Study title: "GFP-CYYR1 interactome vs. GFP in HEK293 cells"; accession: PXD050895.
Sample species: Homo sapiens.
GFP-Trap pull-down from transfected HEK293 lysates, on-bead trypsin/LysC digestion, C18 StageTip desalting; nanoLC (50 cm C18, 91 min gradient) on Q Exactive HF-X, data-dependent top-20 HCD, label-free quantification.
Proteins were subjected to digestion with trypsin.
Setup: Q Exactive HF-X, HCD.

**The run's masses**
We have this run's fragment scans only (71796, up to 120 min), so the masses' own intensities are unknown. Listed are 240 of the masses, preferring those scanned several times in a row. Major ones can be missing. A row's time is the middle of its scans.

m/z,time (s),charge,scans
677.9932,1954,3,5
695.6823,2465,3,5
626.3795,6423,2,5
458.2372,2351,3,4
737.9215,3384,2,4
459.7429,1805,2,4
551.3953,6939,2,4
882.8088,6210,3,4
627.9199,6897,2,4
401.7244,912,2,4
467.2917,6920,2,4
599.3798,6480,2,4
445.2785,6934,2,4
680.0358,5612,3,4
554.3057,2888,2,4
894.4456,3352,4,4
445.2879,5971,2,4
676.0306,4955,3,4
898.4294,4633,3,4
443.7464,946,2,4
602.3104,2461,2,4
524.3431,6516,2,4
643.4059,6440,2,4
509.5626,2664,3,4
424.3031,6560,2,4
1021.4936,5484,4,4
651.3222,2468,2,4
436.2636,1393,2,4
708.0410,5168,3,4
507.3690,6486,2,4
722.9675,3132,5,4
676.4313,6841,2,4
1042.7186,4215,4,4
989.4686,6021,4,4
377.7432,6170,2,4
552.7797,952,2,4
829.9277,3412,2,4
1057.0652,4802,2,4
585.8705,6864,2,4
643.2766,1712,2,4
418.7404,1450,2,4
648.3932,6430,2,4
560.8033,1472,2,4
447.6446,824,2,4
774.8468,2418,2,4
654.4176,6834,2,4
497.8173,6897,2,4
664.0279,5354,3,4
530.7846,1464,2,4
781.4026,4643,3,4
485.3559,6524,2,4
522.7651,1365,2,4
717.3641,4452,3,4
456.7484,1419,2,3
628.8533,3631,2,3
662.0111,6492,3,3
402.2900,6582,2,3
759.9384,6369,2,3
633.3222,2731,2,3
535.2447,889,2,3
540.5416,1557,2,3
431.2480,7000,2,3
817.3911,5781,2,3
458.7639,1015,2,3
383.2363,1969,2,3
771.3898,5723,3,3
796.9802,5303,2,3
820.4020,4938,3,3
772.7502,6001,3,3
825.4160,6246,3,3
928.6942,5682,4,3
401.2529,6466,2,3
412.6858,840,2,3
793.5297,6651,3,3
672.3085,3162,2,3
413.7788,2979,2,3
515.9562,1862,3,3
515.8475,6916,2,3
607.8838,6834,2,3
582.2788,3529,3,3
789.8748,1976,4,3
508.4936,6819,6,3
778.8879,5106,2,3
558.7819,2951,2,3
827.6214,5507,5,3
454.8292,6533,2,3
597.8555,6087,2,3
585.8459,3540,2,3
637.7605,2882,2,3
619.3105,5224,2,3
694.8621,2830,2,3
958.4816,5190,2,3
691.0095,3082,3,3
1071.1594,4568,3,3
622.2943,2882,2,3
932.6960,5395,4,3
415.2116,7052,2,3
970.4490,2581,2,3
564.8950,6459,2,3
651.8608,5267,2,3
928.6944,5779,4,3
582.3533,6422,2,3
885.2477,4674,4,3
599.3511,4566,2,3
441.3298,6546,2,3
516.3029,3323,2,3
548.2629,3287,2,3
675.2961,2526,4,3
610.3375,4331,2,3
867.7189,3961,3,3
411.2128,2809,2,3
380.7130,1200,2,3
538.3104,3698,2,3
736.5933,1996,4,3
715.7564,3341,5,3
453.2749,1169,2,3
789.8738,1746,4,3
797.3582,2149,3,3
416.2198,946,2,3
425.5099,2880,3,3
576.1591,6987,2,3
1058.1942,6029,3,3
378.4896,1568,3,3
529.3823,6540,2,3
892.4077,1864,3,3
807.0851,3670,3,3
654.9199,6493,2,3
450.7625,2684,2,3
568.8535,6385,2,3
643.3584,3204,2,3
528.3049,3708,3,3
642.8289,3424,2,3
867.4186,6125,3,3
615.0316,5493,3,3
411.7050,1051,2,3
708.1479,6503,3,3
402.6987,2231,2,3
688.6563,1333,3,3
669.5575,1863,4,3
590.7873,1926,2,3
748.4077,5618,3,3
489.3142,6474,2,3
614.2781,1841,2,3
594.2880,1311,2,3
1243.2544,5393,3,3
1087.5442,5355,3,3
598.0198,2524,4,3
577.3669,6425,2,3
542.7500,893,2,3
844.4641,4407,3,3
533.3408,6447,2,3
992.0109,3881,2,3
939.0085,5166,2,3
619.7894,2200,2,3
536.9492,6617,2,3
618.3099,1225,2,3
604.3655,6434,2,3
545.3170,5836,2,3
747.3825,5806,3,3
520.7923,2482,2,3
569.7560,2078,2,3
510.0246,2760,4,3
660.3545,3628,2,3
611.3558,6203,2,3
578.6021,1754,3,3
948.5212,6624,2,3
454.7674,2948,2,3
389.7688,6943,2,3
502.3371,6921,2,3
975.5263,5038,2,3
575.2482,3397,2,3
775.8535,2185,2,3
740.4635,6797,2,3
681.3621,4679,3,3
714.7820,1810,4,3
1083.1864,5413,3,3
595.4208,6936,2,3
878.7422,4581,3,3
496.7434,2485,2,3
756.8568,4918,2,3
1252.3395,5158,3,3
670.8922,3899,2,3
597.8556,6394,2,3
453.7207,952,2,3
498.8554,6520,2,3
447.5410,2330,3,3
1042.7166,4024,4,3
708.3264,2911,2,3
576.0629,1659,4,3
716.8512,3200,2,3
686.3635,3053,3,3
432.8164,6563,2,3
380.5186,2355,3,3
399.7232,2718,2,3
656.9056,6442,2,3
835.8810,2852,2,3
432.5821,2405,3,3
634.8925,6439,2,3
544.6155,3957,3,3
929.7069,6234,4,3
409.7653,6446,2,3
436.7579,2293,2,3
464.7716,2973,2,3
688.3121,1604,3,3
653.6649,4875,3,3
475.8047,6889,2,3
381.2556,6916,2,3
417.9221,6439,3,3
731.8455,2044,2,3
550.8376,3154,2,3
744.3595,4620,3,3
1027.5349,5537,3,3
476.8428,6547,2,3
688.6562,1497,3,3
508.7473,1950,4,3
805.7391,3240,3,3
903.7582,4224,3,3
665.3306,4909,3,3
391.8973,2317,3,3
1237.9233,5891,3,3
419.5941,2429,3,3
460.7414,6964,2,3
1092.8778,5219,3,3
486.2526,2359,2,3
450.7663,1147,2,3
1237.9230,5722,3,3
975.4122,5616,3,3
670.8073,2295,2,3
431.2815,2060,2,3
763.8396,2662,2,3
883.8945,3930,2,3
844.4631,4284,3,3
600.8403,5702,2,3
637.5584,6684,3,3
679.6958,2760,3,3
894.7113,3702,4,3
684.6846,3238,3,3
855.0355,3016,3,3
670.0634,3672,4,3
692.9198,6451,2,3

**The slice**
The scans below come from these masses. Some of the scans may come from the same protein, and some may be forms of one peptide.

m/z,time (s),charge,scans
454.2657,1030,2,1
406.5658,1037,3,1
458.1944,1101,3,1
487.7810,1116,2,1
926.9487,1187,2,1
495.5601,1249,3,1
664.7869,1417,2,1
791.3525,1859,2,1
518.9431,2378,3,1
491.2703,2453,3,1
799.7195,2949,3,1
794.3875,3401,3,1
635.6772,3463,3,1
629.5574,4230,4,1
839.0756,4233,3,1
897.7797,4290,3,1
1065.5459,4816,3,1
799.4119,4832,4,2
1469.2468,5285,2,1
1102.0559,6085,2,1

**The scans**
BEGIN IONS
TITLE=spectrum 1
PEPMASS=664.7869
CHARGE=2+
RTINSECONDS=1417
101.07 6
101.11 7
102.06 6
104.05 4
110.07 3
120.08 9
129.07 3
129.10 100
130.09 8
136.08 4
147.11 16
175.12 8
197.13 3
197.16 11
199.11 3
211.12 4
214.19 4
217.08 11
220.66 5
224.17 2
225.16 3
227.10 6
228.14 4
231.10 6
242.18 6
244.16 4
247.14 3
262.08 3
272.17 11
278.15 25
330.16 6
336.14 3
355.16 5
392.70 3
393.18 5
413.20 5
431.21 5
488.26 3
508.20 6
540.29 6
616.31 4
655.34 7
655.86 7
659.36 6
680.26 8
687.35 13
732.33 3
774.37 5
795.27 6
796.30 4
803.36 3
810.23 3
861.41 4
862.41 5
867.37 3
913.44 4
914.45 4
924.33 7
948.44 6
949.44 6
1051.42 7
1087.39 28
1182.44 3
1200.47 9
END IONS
Matches:
1. KIYEDGDDDMK 0.99
Annotation: 101.11 is a1; 102.06 is imm(E); 104.05 is imm(M); 129.10 is y1-H2O; 130.09 is y1-NH3; 136.08 is imm(Y); 147.11 is y1; 214.19 is a2; 224.17 is b2-H2O; 225.16 is b2-NH3; 242.18 is b2; 278.15 is y2; 393.18 is y3; 508.20 is y4; 680.26 is y6; 795.27 is y7; 803.36 is b7-H2O; 924.33 is y8; 1051.42 is b9; 1087.39 is y9; 1182.44 is b10; 1200.47 is y10
Further peaks fit a co-eluting peptide: ARPSQFPEQSSSAQQNAR, 3+, precursor 663.66. Ions: 175.12 is y1; 228.14 is b2; 488.26 is y4; 540.29 is b5; 616.31 is y5; 687.35 is b6; 948.44 is y9

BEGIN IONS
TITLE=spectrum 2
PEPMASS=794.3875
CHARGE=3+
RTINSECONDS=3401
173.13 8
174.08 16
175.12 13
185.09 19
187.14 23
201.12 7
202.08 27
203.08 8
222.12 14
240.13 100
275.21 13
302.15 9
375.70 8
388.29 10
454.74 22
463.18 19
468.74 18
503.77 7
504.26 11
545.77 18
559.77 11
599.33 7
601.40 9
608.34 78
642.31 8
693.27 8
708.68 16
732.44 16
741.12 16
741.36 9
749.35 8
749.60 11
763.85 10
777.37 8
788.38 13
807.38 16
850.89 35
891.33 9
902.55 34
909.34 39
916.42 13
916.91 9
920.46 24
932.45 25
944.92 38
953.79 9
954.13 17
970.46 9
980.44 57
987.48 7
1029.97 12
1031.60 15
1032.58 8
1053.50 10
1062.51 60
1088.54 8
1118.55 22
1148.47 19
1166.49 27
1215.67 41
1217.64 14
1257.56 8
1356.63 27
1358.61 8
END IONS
Matches:
1. EKPSYDTETDPSEGLMNVLKK 0.90
Annotation: 240.13 is b2-H2O; 275.21 is y2; 302.15 is int. GLM; 388.29 is y3; 463.18 is int. PSYD; 599.33 is y11-H2O^2; 601.40 is y5; 608.34 is y11^2; 693.27 is int. PSYDTE; 708.68 is y19^3; 732.44 is y6; 788.38 is prec-H2O^3; 902.55 is y8; 970.46 is y17^2; 1031.60 is y9; 1053.50 is y19-H2O^2; 1062.51 is y19^2; 1148.47 is b10-H2O; 1166.49 is b10; 1215.67 is y11

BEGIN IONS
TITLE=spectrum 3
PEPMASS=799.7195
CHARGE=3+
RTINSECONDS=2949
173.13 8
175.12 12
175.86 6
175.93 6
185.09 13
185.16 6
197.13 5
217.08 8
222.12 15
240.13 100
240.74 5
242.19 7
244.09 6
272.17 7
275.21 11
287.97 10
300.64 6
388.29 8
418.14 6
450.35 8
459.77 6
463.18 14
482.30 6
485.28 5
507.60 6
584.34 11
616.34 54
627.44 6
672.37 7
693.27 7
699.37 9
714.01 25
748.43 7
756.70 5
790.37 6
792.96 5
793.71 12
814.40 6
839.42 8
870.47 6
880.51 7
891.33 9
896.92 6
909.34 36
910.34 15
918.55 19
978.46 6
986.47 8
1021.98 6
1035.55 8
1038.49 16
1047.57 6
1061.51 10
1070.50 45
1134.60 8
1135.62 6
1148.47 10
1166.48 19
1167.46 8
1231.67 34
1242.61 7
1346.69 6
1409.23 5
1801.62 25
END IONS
Compared with scan 2, the neutral mass is about 16.00 Da heavier. Shared peaks include that scan's b10, y2 and y3. Shifted by that mass, divided by the ion's charge: that scan's y6 to 748.43, y8 to 918.55, y11 to 1231.67, y11^2 to 616.34, y17^2 to 978.46.
Matches:
1. EKPSYDTETDPSEGLM[+15.9949]NVLKK 0.99
Annotation: 185.09 is int. PS; 217.08 is int. DT; 240.13 is b2-H2O; 242.19 is int. LK; 275.21 is y2; 388.29 is y3; 459.77 is y8^2; 463.18 is int. PSYD; 616.34 is y11^2; 693.27 is int. PSYDTE; 714.01 is y19^3; 748.43 is y6; 756.70 is y20^3; 793.71 is prec-H2O^3; 839.42 is y15^2; 896.92 is y16^2; 918.55 is y8; 978.46 is y17^2; 1021.98 is y18^2; 1047.57 is y9; 1061.51 is y19-H2O^2; 1070.50 is y19^2; 1134.60 is y10; 1148.47 is b10-H2O; 1166.48 is b10; 1231.67 is y11; 1346.69 is y12

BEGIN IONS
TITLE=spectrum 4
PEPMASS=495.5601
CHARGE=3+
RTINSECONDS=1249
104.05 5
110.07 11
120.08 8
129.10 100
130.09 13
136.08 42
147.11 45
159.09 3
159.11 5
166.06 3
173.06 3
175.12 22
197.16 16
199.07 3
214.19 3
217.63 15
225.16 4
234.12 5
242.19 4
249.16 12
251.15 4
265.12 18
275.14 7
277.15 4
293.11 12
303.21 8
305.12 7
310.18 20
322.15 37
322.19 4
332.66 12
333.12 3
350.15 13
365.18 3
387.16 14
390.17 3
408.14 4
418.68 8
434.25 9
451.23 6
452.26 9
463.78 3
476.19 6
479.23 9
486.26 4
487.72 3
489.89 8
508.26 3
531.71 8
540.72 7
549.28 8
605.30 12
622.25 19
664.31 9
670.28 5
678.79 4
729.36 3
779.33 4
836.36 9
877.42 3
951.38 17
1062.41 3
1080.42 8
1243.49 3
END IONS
Relative to scan 1, this peptide measures about 156.10 Da heavier. The peaks in common include that scan's b2. Moved by the same mass: that scan's y1 to 303.21 (y2 here), y2 to 434.25 (y3 here), y3 to 549.28 (y4 here), y4 to 664.31 (y5 here), y6 to 836.36 (y7 here).
Matches:
1. KIYEDGDDDMKR 0.99
Annotation: 104.05 is imm(M); 136.08 is imm(Y); 175.12 is y1; 214.19 is a2; 217.63 is y3^2; 225.16 is b2-NH3; 242.19 is b2; 275.14 is y4^2; 303.21 is y2; 332.66 is y5^2; 390.17 is y6^2; 408.14 is int. YED; 418.68 is y7^2; 434.25 is y3; 476.19 is y8^2; 489.89 is prec-NH3^3; 531.71 is y9-H2O^2; 540.72 is y9^2; 549.28 is y4; 622.25 is y10^2; 664.31 is y5; 670.28 is y11-NH3^2; 678.79 is y11^2; 779.33 is y6; 836.36 is y7; 951.38 is y8; 1062.41 is y9-H2O; 1080.42 is y9; 1243.49 is y10

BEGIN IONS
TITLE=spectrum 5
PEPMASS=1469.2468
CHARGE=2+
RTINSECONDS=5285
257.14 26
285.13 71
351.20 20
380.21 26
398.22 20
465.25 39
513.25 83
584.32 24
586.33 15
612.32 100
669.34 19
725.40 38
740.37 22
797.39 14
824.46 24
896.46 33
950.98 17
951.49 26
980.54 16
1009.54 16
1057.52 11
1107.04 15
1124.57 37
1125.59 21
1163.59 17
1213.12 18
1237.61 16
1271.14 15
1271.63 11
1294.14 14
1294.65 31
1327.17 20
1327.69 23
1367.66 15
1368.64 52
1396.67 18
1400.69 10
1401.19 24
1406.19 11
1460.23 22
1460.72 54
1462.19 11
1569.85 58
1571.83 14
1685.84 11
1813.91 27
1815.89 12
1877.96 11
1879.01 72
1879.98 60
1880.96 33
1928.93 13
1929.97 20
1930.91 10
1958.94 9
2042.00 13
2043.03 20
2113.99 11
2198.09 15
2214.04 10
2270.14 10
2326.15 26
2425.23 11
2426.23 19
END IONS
Matches:
1. HFIDVGAGVIDEDYRGNVGVVLFNFGK 0.99
Annotation: 257.14 is a2; 285.13 is b2; 351.20 is y3; 380.21 is b3-H2O; 398.22 is b3; 465.25 is y4; 513.25 is b4; 584.32 is a5; 612.32 is b5; 669.34 is b6; 725.40 is y6; 740.37 is b7; 797.39 is b8; 824.46 is y7; 896.46 is b9; 980.54 is y9; 1009.54 is b10; 1057.52 is b20^2; 1107.04 is b21^2; 1124.57 is b11; 1163.59 is b22^2; 1213.12 is y23^2; 1294.14 is b24^2; 1294.65 is b24^2 13C; 1327.17 is y25^2; 1367.66 is b25^2; 1368.64 is b13; 1460.23 is prec-H2O^2; 1460.72 is prec-NH3^2; 1569.85 is y14; 1813.91 is y16; 1928.93 is y17; 2042.00 is y18; 2113.99 is b20; 2198.09 is y20; 2326.15 is b22; 2425.23 is y23; 2426.23 is y23 13C

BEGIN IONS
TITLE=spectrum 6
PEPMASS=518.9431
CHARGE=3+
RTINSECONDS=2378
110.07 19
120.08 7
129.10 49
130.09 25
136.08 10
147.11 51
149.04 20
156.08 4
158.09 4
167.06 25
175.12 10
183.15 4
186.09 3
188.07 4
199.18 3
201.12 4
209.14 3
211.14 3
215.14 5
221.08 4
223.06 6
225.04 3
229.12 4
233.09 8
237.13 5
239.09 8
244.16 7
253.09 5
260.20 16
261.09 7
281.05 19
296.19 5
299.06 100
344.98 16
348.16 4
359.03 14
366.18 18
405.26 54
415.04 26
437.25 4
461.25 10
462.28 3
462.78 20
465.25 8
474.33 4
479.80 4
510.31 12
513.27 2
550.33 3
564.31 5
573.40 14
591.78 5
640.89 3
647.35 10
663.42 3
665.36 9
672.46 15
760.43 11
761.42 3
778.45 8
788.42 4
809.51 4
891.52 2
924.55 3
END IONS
Matches:
1. [-17.0265]-QKERLEGENDLLK 0.90
Annotation: 129.10 is y1-H2O; 130.09 is y1-NH3; 147.11 is y1; 260.20 is y2; 513.27 is prec-NH3^3; 591.78 is b10^2; 788.42 is y7
Further peaks fit a co-eluting peptide: LDHVVTIIK, 2+, precursor 519.32. Ions: 229.12 is b2; 366.18 is b3; 465.25 is b4; 474.33 is y4; 564.31 is b5; 573.40 is y5; 665.36 is b6; 672.46 is y6; 778.45 is b7; 891.52 is b8; 924.55 is y8

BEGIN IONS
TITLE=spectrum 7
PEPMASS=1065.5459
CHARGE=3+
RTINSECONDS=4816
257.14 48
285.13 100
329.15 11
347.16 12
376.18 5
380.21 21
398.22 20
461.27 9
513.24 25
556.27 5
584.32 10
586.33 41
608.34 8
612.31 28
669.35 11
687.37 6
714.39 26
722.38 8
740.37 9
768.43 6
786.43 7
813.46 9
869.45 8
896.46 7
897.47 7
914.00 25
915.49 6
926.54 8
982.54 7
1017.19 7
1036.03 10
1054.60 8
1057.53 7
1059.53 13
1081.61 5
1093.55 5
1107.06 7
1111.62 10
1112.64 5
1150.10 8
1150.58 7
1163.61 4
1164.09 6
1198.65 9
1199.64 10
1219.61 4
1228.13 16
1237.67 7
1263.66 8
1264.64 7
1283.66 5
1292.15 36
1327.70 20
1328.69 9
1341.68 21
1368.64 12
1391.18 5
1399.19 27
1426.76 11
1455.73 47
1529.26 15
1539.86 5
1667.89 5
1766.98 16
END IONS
Relative to scan 5, this peptide measures about 257.14 Da heavier. Shared peaks include scan 5's b5, b6, b7, b9, b13, b20^2, b21^2 and b22^2. Shifted by that mass: that scan's y3 to 608.34 (y5 here), y4 to 722.38 (y6 here), y6 to 982.54 (y8 here), y7 to 1081.61 (y9 here), y9 to 1237.67 (y11 here).
Matches:
1. HFIDVGAGVIDEDYRGNVGVVLFNFGKEK 0.99
Annotation: 257.14 is a2; 285.13 is b2; 376.18 is int. FID; 380.21 is b3-H2O; 398.22 is b3; 461.27 is y4; 513.24 is b4; 584.32 is a5; 608.34 is y5; 612.31 is b5; 669.35 is b6; 722.38 is y6; 740.37 is b7; 869.45 is y7; 896.46 is b9; 897.47 is b9 13C; 914.00 is y16^2; 982.54 is y8; 1036.03 is y18^2; 1057.53 is b20^2; 1059.53 is prec-H2O^3; 1081.61 is y9; 1093.55 is y19^2; 1107.06 is b21^2; 1150.10 is y20^2; 1163.61 is b22^2; 1199.64 is y21^2; 1219.61 is y22-NH3^2; 1228.13 is y22^2; 1237.67 is y11; 1263.66 is y23^2; 1283.66 is y24-NH3^2; 1292.15 is y24^2; 1341.68 is y25^2; 1368.64 is b13; 1399.19 is y26^2; 1455.73 is y27^2; 1529.26 is y28^2

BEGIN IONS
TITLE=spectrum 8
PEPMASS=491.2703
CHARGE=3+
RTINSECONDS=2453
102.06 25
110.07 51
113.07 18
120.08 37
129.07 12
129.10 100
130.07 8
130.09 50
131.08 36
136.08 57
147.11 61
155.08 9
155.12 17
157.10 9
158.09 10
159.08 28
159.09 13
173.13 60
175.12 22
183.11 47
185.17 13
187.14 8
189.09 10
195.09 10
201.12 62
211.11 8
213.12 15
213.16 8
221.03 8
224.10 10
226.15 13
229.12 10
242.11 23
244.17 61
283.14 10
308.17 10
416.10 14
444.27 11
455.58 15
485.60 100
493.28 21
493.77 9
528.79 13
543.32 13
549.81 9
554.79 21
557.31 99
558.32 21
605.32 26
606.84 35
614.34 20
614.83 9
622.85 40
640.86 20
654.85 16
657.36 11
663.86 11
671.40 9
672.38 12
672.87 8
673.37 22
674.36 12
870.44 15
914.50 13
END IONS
Matches:
1. ASTVGAAGWKGELPK 0.99
Annotation: 102.06 is imm(E); 129.10 is y1-H2O; 130.09 is y1-NH3; 131.08 is a2; 147.11 is y1; 159.08 is b2; 159.09 is imm(W); 226.15 is y2-H2O; 242.11 is b3-H2O; 244.17 is y2; 493.28 is y9^2; 528.79 is y10^2; 543.32 is y5; 557.31 is y11^2; 606.84 is y12^2; 614.83 is b13^2; 657.36 is y13^2; 671.40 is y6; 914.50 is y8

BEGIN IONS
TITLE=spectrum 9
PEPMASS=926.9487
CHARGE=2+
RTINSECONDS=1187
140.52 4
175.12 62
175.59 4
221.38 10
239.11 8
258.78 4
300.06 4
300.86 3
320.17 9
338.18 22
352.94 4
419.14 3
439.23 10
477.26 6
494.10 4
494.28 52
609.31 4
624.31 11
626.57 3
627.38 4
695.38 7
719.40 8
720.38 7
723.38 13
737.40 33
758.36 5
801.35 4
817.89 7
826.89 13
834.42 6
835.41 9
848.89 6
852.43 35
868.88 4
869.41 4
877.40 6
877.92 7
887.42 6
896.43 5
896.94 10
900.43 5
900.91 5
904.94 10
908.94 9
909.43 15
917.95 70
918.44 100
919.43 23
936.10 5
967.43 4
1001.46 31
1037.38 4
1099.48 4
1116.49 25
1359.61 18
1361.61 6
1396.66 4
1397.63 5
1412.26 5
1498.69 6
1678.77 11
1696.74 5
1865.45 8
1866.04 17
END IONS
Matches:
1. VTHTGQVYDDKDYRR 0.99
Annotation: 175.12 is y1; 239.11 is int. TH; 320.17 is b3-H2O; 338.18 is b3; 439.23 is b4; 477.26 is y3-NH3; 494.28 is y3; 609.31 is y4; 624.31 is b6; 695.38 is a7; 719.40 is y5-H2O; 720.38 is y5-NH3; 723.38 is b7; 737.40 is y5; 758.36 is y12^2; 817.89 is y13-H2O^2; 826.89 is y13^2; 834.42 is y6-H2O; 835.41 is y6-NH3; 852.43 is y6; 869.41 is b8-NH3; 917.95 is prec-H2O^2; 918.44 is prec-NH3^2; 1001.46 is b9; 1116.49 is b10; 1359.61 is b12; 1396.66 is y11-H2O; 1397.63 is y11-NH3; 1498.69 is y12-NH3; 1678.77 is b14

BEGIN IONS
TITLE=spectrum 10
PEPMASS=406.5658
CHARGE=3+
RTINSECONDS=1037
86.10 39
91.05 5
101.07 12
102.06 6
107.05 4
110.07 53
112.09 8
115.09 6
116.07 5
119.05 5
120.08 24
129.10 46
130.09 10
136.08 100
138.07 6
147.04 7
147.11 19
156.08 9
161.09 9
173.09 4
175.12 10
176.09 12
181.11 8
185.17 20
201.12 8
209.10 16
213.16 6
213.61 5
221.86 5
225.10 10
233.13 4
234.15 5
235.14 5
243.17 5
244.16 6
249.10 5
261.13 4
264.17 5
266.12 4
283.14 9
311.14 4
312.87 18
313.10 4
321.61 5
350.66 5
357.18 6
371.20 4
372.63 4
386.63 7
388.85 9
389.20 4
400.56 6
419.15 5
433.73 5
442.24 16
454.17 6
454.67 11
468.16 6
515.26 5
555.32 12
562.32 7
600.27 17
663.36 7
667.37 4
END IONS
Matches:
1. VRDALTAEKSK 0.99
Annotation: 86.10 is imm(L/I); 102.06 is imm(E); 112.09 is imm(R-NH3); 120.08 is b2-NH3^2; 129.10 is y1-H2O; 130.09 is y1-NH3; 147.11 is y1; 234.15 is y2; 371.20 is b3; 400.56 is prec-H2O^3; 442.24 is b4; 555.32 is b5; 562.32 is y5; 663.36 is y6

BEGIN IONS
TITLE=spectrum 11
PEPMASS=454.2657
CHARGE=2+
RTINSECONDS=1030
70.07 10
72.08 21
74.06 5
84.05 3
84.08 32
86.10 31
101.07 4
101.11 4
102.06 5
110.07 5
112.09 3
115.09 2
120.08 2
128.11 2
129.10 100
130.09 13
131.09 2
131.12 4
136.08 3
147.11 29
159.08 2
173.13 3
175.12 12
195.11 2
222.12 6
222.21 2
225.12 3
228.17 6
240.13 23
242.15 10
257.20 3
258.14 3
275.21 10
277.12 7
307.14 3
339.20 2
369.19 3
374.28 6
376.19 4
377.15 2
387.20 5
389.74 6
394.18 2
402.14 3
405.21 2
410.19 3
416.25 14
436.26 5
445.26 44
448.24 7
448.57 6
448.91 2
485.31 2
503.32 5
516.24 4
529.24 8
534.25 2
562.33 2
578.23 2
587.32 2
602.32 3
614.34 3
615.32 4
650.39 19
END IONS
Matches:
1. EKFEVKK 0.99
Annotation: 72.08 is imm(V); 84.05 is imm(E-H2O); 84.08 is imm(K-NH3); 101.11 is imm(K); 102.06 is a1; 120.08 is imm(F); 129.10 is y1-H2O; 130.09 is y1-NH3; 147.11 is y1; 240.13 is b2-H2O; 257.20 is y2-H2O; 258.14 is b2; 275.21 is y2; 374.28 is y3; 376.19 is int. FEV; 387.20 is b3-H2O; 389.74 is y6^2; 405.21 is b3; 445.26 is prec-H2O^2; 485.31 is y4-H2O; 503.32 is y4; 516.24 is b4-H2O; 615.32 is b5-H2O; 650.39 is y5

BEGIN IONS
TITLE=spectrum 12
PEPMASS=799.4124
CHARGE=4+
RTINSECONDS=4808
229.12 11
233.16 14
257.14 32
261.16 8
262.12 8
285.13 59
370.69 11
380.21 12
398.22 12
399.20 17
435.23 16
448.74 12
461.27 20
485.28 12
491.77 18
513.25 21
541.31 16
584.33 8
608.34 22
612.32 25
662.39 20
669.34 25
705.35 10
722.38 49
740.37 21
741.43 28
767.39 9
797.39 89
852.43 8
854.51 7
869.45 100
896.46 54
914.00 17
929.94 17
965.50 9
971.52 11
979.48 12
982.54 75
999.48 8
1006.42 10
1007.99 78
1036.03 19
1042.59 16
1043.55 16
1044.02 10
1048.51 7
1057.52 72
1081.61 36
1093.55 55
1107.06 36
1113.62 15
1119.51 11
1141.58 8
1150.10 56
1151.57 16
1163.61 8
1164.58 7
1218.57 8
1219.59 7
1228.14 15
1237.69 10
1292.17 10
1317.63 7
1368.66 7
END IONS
The same neutral mass as scan 7, in a different charge state and at about the same time. The peaks in common include that scan's y9, y11, y16^2, y18^2, y19^2, y20^2, y22^2 and y24^2.
Matches:
1. HFIDVGAGVIDEDYRGNVGVVLFNFGKEK 0.99
Annotation: 229.12 is int. ID; 233.16 is int. FI-CO; 257.14 is a2; 261.16 is int. FI; 262.12 is int. FN; 285.13 is b2; 370.69 is b7^2; 380.21 is b3-H2O; 398.22 is b3; 399.20 is b8^2; 435.23 is y7^2; 448.74 is b9^2; 461.27 is y4; 491.77 is y8^2; 513.25 is b4; 541.31 is y9^2; 608.34 is y5; 612.32 is b5; 669.34 is b6; 705.35 is b20^3; 722.38 is y6; 740.37 is b7; 797.39 is b8; 852.43 is y7-NH3; 869.45 is y7; 896.46 is b9; 914.00 is y16^2; 929.94 is b17^2; 971.52 is y17^2; 979.48 is b18^2; 982.54 is y8; 999.48 is b19-NH3^2; 1007.99 is b19^2; 1036.03 is y18^2; 1048.51 is b20-H2O^2; 1057.52 is b20^2; 1081.61 is y9; 1093.55 is y19^2; 1107.06 is b21^2; 1141.58 is y20-NH3^2; 1150.10 is y20^2; 1163.61 is b22^2; 1228.14 is y22^2; 1237.69 is y11; 1292.17 is y24^2

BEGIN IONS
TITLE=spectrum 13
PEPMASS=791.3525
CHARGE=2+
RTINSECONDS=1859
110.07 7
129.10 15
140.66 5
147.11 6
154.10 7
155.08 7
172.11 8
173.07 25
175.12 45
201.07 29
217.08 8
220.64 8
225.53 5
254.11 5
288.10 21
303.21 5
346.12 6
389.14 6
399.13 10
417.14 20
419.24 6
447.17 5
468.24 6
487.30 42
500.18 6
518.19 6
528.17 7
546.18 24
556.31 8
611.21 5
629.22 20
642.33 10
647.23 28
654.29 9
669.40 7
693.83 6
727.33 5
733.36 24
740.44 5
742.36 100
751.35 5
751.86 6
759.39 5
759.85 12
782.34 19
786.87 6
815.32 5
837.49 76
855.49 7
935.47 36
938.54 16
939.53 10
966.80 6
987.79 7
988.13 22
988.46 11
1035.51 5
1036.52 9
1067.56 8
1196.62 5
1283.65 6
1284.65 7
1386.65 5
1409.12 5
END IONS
Matches:
1. PCSEETPAIS[+79.9663]PSKR 0.99
Annotation: 173.07 is a2; 175.12 is y1; 201.07 is b2; 217.08 is int. SE; 288.10 is b3; 303.21 is y2; 346.12 is int. SEE; 399.13 is b4-H2O; 417.14 is b4; 447.17 is int. SEET; 468.24 is y8^2; 487.30 is y4; 518.19 is a5; 528.17 is b5-H2O; 546.18 is b5; 556.31 is y5-H3PO4; 629.22 is b6-H2O; 642.33 is y12-H3PO4^2; 647.23 is b6; 654.29 is y5; 669.40 is y6-H3PO4; 693.83 is y13-H3PO4^2; 740.44 is y7-H3PO4; 742.36 is prec-H3PO4^2; 782.34 is prec-H2O^2; 815.32 is b8; 837.49 is y8-H3PO4; 935.47 is y8; 938.54 is y9-H3PO4; 1036.52 is y9; 1196.62 is y11-H3PO4; 1283.65 is y12-H3PO4; 1284.65 is y12-H3PO4 13C

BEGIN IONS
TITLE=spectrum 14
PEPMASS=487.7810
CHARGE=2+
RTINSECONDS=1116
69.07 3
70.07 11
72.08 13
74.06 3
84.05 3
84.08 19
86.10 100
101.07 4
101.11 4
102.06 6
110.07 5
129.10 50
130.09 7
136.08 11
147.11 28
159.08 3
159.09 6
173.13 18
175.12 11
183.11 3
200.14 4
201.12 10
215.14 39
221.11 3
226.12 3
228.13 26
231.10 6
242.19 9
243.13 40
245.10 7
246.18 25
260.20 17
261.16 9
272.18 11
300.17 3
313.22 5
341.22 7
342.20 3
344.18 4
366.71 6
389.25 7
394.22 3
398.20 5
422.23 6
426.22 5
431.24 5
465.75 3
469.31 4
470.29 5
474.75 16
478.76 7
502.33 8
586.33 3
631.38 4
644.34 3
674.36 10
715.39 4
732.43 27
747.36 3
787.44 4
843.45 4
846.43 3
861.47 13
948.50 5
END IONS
Matches:
1. IETEIKNK 0.99
Annotation: 74.06 is imm(T); 84.05 is imm(E-H2O); 84.08 is imm(K-NH3); 86.10 is imm(L/I); 101.11 is imm(K); 102.06 is imm(E); 129.10 is y1-H2O; 130.09 is y1-NH3; 147.11 is y1; 215.14 is a2; 231.10 is int. ET; 242.19 is int. IK; 243.13 is b2; 261.16 is y2; 344.18 is b3; 366.71 is y6^2; 389.25 is y3; 422.23 is y7-H2O^2; 431.24 is y7^2; 502.33 is y4; 631.38 is y5; 715.39 is y6-NH3; 732.43 is y6; 843.45 is y7-H2O; 861.47 is y7

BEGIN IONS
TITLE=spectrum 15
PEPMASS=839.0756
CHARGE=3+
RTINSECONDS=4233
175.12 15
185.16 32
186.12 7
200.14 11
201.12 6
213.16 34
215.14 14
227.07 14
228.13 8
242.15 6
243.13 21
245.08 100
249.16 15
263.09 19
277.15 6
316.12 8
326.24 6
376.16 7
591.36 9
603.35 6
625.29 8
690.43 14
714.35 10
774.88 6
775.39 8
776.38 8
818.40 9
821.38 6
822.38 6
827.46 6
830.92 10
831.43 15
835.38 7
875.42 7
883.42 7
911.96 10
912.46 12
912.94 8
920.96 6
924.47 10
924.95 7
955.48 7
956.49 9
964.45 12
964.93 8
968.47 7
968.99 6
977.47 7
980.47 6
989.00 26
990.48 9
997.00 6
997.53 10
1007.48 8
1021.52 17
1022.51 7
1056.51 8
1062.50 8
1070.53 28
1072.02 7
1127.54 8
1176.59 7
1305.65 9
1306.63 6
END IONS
Matches:
1. VLLQHVHEGYEKDLWEYIED 0.99
Annotation: 185.16 is a2; 213.16 is b2; 215.14 is int. IE-CO; 242.15 is int. LQ; 243.13 is int. IE; 245.08 is y2-H2O; 263.09 is y2; 326.24 is b3; 591.36 is b5; 690.43 is b6; 831.43 is b14^2; 924.47 is b15^2; 989.00 is b16^2; 1070.53 is b17^2; 1305.65 is b11

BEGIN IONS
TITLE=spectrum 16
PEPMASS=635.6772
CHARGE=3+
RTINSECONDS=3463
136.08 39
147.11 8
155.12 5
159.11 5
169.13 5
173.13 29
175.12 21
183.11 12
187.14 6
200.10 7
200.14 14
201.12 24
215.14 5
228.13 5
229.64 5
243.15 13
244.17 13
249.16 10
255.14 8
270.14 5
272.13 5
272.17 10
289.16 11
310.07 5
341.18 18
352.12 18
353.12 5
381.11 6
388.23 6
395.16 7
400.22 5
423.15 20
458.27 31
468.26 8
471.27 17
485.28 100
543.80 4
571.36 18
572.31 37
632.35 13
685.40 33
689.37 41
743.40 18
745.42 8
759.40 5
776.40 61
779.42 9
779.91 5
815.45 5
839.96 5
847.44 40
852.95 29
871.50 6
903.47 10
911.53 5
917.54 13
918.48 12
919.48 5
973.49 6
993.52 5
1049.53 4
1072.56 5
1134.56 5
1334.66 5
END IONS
Matches:
1. VTFGNRVTSSLGDIPVSR 0.90
Annotation: 173.13 is a2; 175.12 is y1; 183.11 is b2-H2O; 201.12 is b2; 229.64 is y4^2; 458.27 is y4; 471.27 is int. NRVT; 571.36 is y5; 743.40 is y7; 779.42 is y15^2; 852.95 is y16^2; 903.47 is y17^2; 1049.53 is b10; 1334.66 is b13

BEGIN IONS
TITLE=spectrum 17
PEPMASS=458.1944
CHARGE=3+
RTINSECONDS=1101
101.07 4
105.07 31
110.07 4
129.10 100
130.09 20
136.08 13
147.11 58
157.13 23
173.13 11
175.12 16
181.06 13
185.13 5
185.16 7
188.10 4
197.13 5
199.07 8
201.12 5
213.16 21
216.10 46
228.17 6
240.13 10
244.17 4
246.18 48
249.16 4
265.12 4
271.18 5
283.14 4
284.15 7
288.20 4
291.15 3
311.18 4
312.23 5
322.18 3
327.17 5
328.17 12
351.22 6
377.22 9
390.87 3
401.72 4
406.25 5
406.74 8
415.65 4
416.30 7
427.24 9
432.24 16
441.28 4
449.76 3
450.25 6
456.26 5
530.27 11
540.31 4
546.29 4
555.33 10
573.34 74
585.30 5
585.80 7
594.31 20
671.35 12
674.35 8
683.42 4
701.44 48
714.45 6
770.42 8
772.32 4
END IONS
Matches:
1. IYEDGDDDM[+15.9949]KR 0.90
Annotation: 136.08 is imm(Y); 175.12 is y1; 249.16 is a2; 283.14 is y4^2; 450.25 is y3

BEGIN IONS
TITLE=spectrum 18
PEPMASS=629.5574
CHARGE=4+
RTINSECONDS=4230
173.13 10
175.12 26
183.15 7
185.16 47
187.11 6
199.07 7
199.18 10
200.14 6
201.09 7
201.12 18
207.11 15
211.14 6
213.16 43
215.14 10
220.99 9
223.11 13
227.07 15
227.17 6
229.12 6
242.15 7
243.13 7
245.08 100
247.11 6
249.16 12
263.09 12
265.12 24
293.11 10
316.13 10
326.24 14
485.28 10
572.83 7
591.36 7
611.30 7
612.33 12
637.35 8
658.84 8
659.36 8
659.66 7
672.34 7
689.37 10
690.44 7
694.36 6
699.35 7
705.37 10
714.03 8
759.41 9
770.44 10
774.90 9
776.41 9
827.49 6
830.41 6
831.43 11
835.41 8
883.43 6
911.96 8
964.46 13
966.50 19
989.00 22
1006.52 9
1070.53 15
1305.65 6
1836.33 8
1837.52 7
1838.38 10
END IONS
Same neutral mass as scan 15, at another charge and at about the same time. Shared peaks include that scan's b3, b5, b6, b11, b14^2, b16^2, b17^2 and y2.
Matches:
1. VLLQHVHEGYEKDLWEYIED 0.99
Annotation: 185.16 is a2; 213.16 is b2; 245.08 is y2-H2O; 263.09 is y2; 326.24 is b3; 591.36 is b5; 659.66 is b16^3; 690.44 is b6; 714.03 is b17^3; 774.90 is b13^2; 827.49 is b7; 831.43 is b14^2; 989.00 is b16^2; 1070.53 is b17^2; 1305.65 is b11

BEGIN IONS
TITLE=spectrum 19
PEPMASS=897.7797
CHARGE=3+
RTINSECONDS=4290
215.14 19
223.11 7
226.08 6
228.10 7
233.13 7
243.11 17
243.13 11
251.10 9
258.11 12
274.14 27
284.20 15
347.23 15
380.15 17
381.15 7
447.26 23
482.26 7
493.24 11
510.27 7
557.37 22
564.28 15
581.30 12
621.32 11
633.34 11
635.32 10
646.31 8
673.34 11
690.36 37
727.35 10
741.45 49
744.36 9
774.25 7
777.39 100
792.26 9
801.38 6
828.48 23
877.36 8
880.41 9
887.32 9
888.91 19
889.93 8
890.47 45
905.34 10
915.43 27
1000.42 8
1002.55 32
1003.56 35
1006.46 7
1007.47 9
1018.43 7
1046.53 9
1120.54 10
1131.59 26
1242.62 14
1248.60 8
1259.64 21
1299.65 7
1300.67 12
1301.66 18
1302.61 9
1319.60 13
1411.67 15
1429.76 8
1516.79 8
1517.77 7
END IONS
Matches:
1. QNPGLAYGNPYSGIQESSSPSPLSIK 0.99
Annotation: 226.08 is b2-NH3; 243.11 is b2; 347.23 is y3; 380.15 is b4-NH3; 482.26 is int. PSPLS; 493.24 is b5-NH3; 510.27 is b5; 557.37 is y5; 564.28 is b6-NH3; 581.30 is b6; 621.32 is y12-H2O^2; 727.35 is b7-NH3; 741.45 is y7; 744.36 is b7; 801.38 is b8; 828.48 is y8; 915.43 is b9; 1002.55 is y10; 1003.56 is y10 13C; 1131.59 is y11; 1242.62 is y12-NH3; 1259.64 is y12; 1319.60 is b13; 1429.76 is y14; 1516.79 is y15

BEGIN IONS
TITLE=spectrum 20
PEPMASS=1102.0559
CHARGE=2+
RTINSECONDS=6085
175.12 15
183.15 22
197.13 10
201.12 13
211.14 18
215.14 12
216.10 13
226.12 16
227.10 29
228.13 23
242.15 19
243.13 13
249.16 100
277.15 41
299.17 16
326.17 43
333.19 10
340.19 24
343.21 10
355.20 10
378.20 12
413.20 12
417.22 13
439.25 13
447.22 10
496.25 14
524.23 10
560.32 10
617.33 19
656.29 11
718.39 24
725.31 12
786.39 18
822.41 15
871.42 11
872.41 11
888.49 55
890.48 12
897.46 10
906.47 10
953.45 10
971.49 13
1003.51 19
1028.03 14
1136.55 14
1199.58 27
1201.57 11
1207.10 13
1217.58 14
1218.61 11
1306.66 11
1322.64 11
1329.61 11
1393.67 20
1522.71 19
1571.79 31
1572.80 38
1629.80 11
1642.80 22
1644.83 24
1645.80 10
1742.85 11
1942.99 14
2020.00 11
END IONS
Matches:
1. LEPELVEAWNQLGEVYWK 0.90
Annotation: 215.14 is a2; 243.13 is b2; 333.19 is y2; 340.19 is b3; 496.25 is y3; 1136.55 is y9; 1322.64 is y10; 1393.67 is y11; 1522.71 is y12; 1942.99 is y16-H2O

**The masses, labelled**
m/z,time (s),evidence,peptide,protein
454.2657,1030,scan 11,EKFEVKK,DUT
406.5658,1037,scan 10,VRDALTAEKSK,CACYBP
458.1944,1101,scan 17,IYEDGDDDM[+15.9949]KR,CACYBP
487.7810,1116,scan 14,IETEIKNK,CACYBP
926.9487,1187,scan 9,VTHTGQVYDDKDYRR,NDUFS6
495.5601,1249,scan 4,KIYEDGDDDMKR,CACYBP
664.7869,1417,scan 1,KIYEDGDDDMK,CACYBP
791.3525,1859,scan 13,PCSEETPAIS[+79.9663]PSKR,a variant or close relative of DUT
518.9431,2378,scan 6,[-17.0265]-QKERLEGENDLLK,CALCOCO2
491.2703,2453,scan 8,ASTVGAAGWKGELPK,DUT
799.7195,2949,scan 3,EKPSYDTETDPSEGLM[+15.9949]NVLKK,CACYBP
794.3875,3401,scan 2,EKPSYDTETDPSEGLMNVLKK,CACYBP
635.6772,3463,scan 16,VTFGNRVTSSLGDIPVSR,GGA2
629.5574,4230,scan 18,VLLQHVHEGYEKDLWEYIED,ARIH1
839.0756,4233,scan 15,VLLQHVHEGYEKDLWEYIED,ARIH1
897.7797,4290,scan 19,QNPGLAYGNPYSGIQESSSPSPLSIK,CALCOCO2
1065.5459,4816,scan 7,HFIDVGAGVIDEDYRGNVGVVLFNFGKEK,DUT
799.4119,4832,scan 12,HFIDVGAGVIDEDYRGNVGVVLFNFGKEK,DUT
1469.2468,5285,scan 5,HFIDVGAGVIDEDYRGNVGVVLFNFGK,DUT
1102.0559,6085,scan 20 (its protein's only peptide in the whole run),LEPELVEAWNQLGEVYWK,TTC5 (rests on one peptide)

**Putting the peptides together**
- Scans 1, 2, 3, 4, 10, 14 and 17: 6 peptides of Calcyclin-binding protein (CACYBP, Q9HB71). These scans cover residues 25-43 and 177-208 of its 228 residues.
- Scans 5, 7, 8, 11, 12 and 13: 5 peptides of Deoxyuridine 5'-triphosphate nucleotidohydrolase, mitochondrial (DUT, P33316) or of its close relatives.
- Scans 6 and 19: 2 peptides of Calcium-binding and coiled-coil domain-containing protein 2 (CALCOCO2, Q13137). These scans cover residues 327-339 and 370-395 of its 446 residues.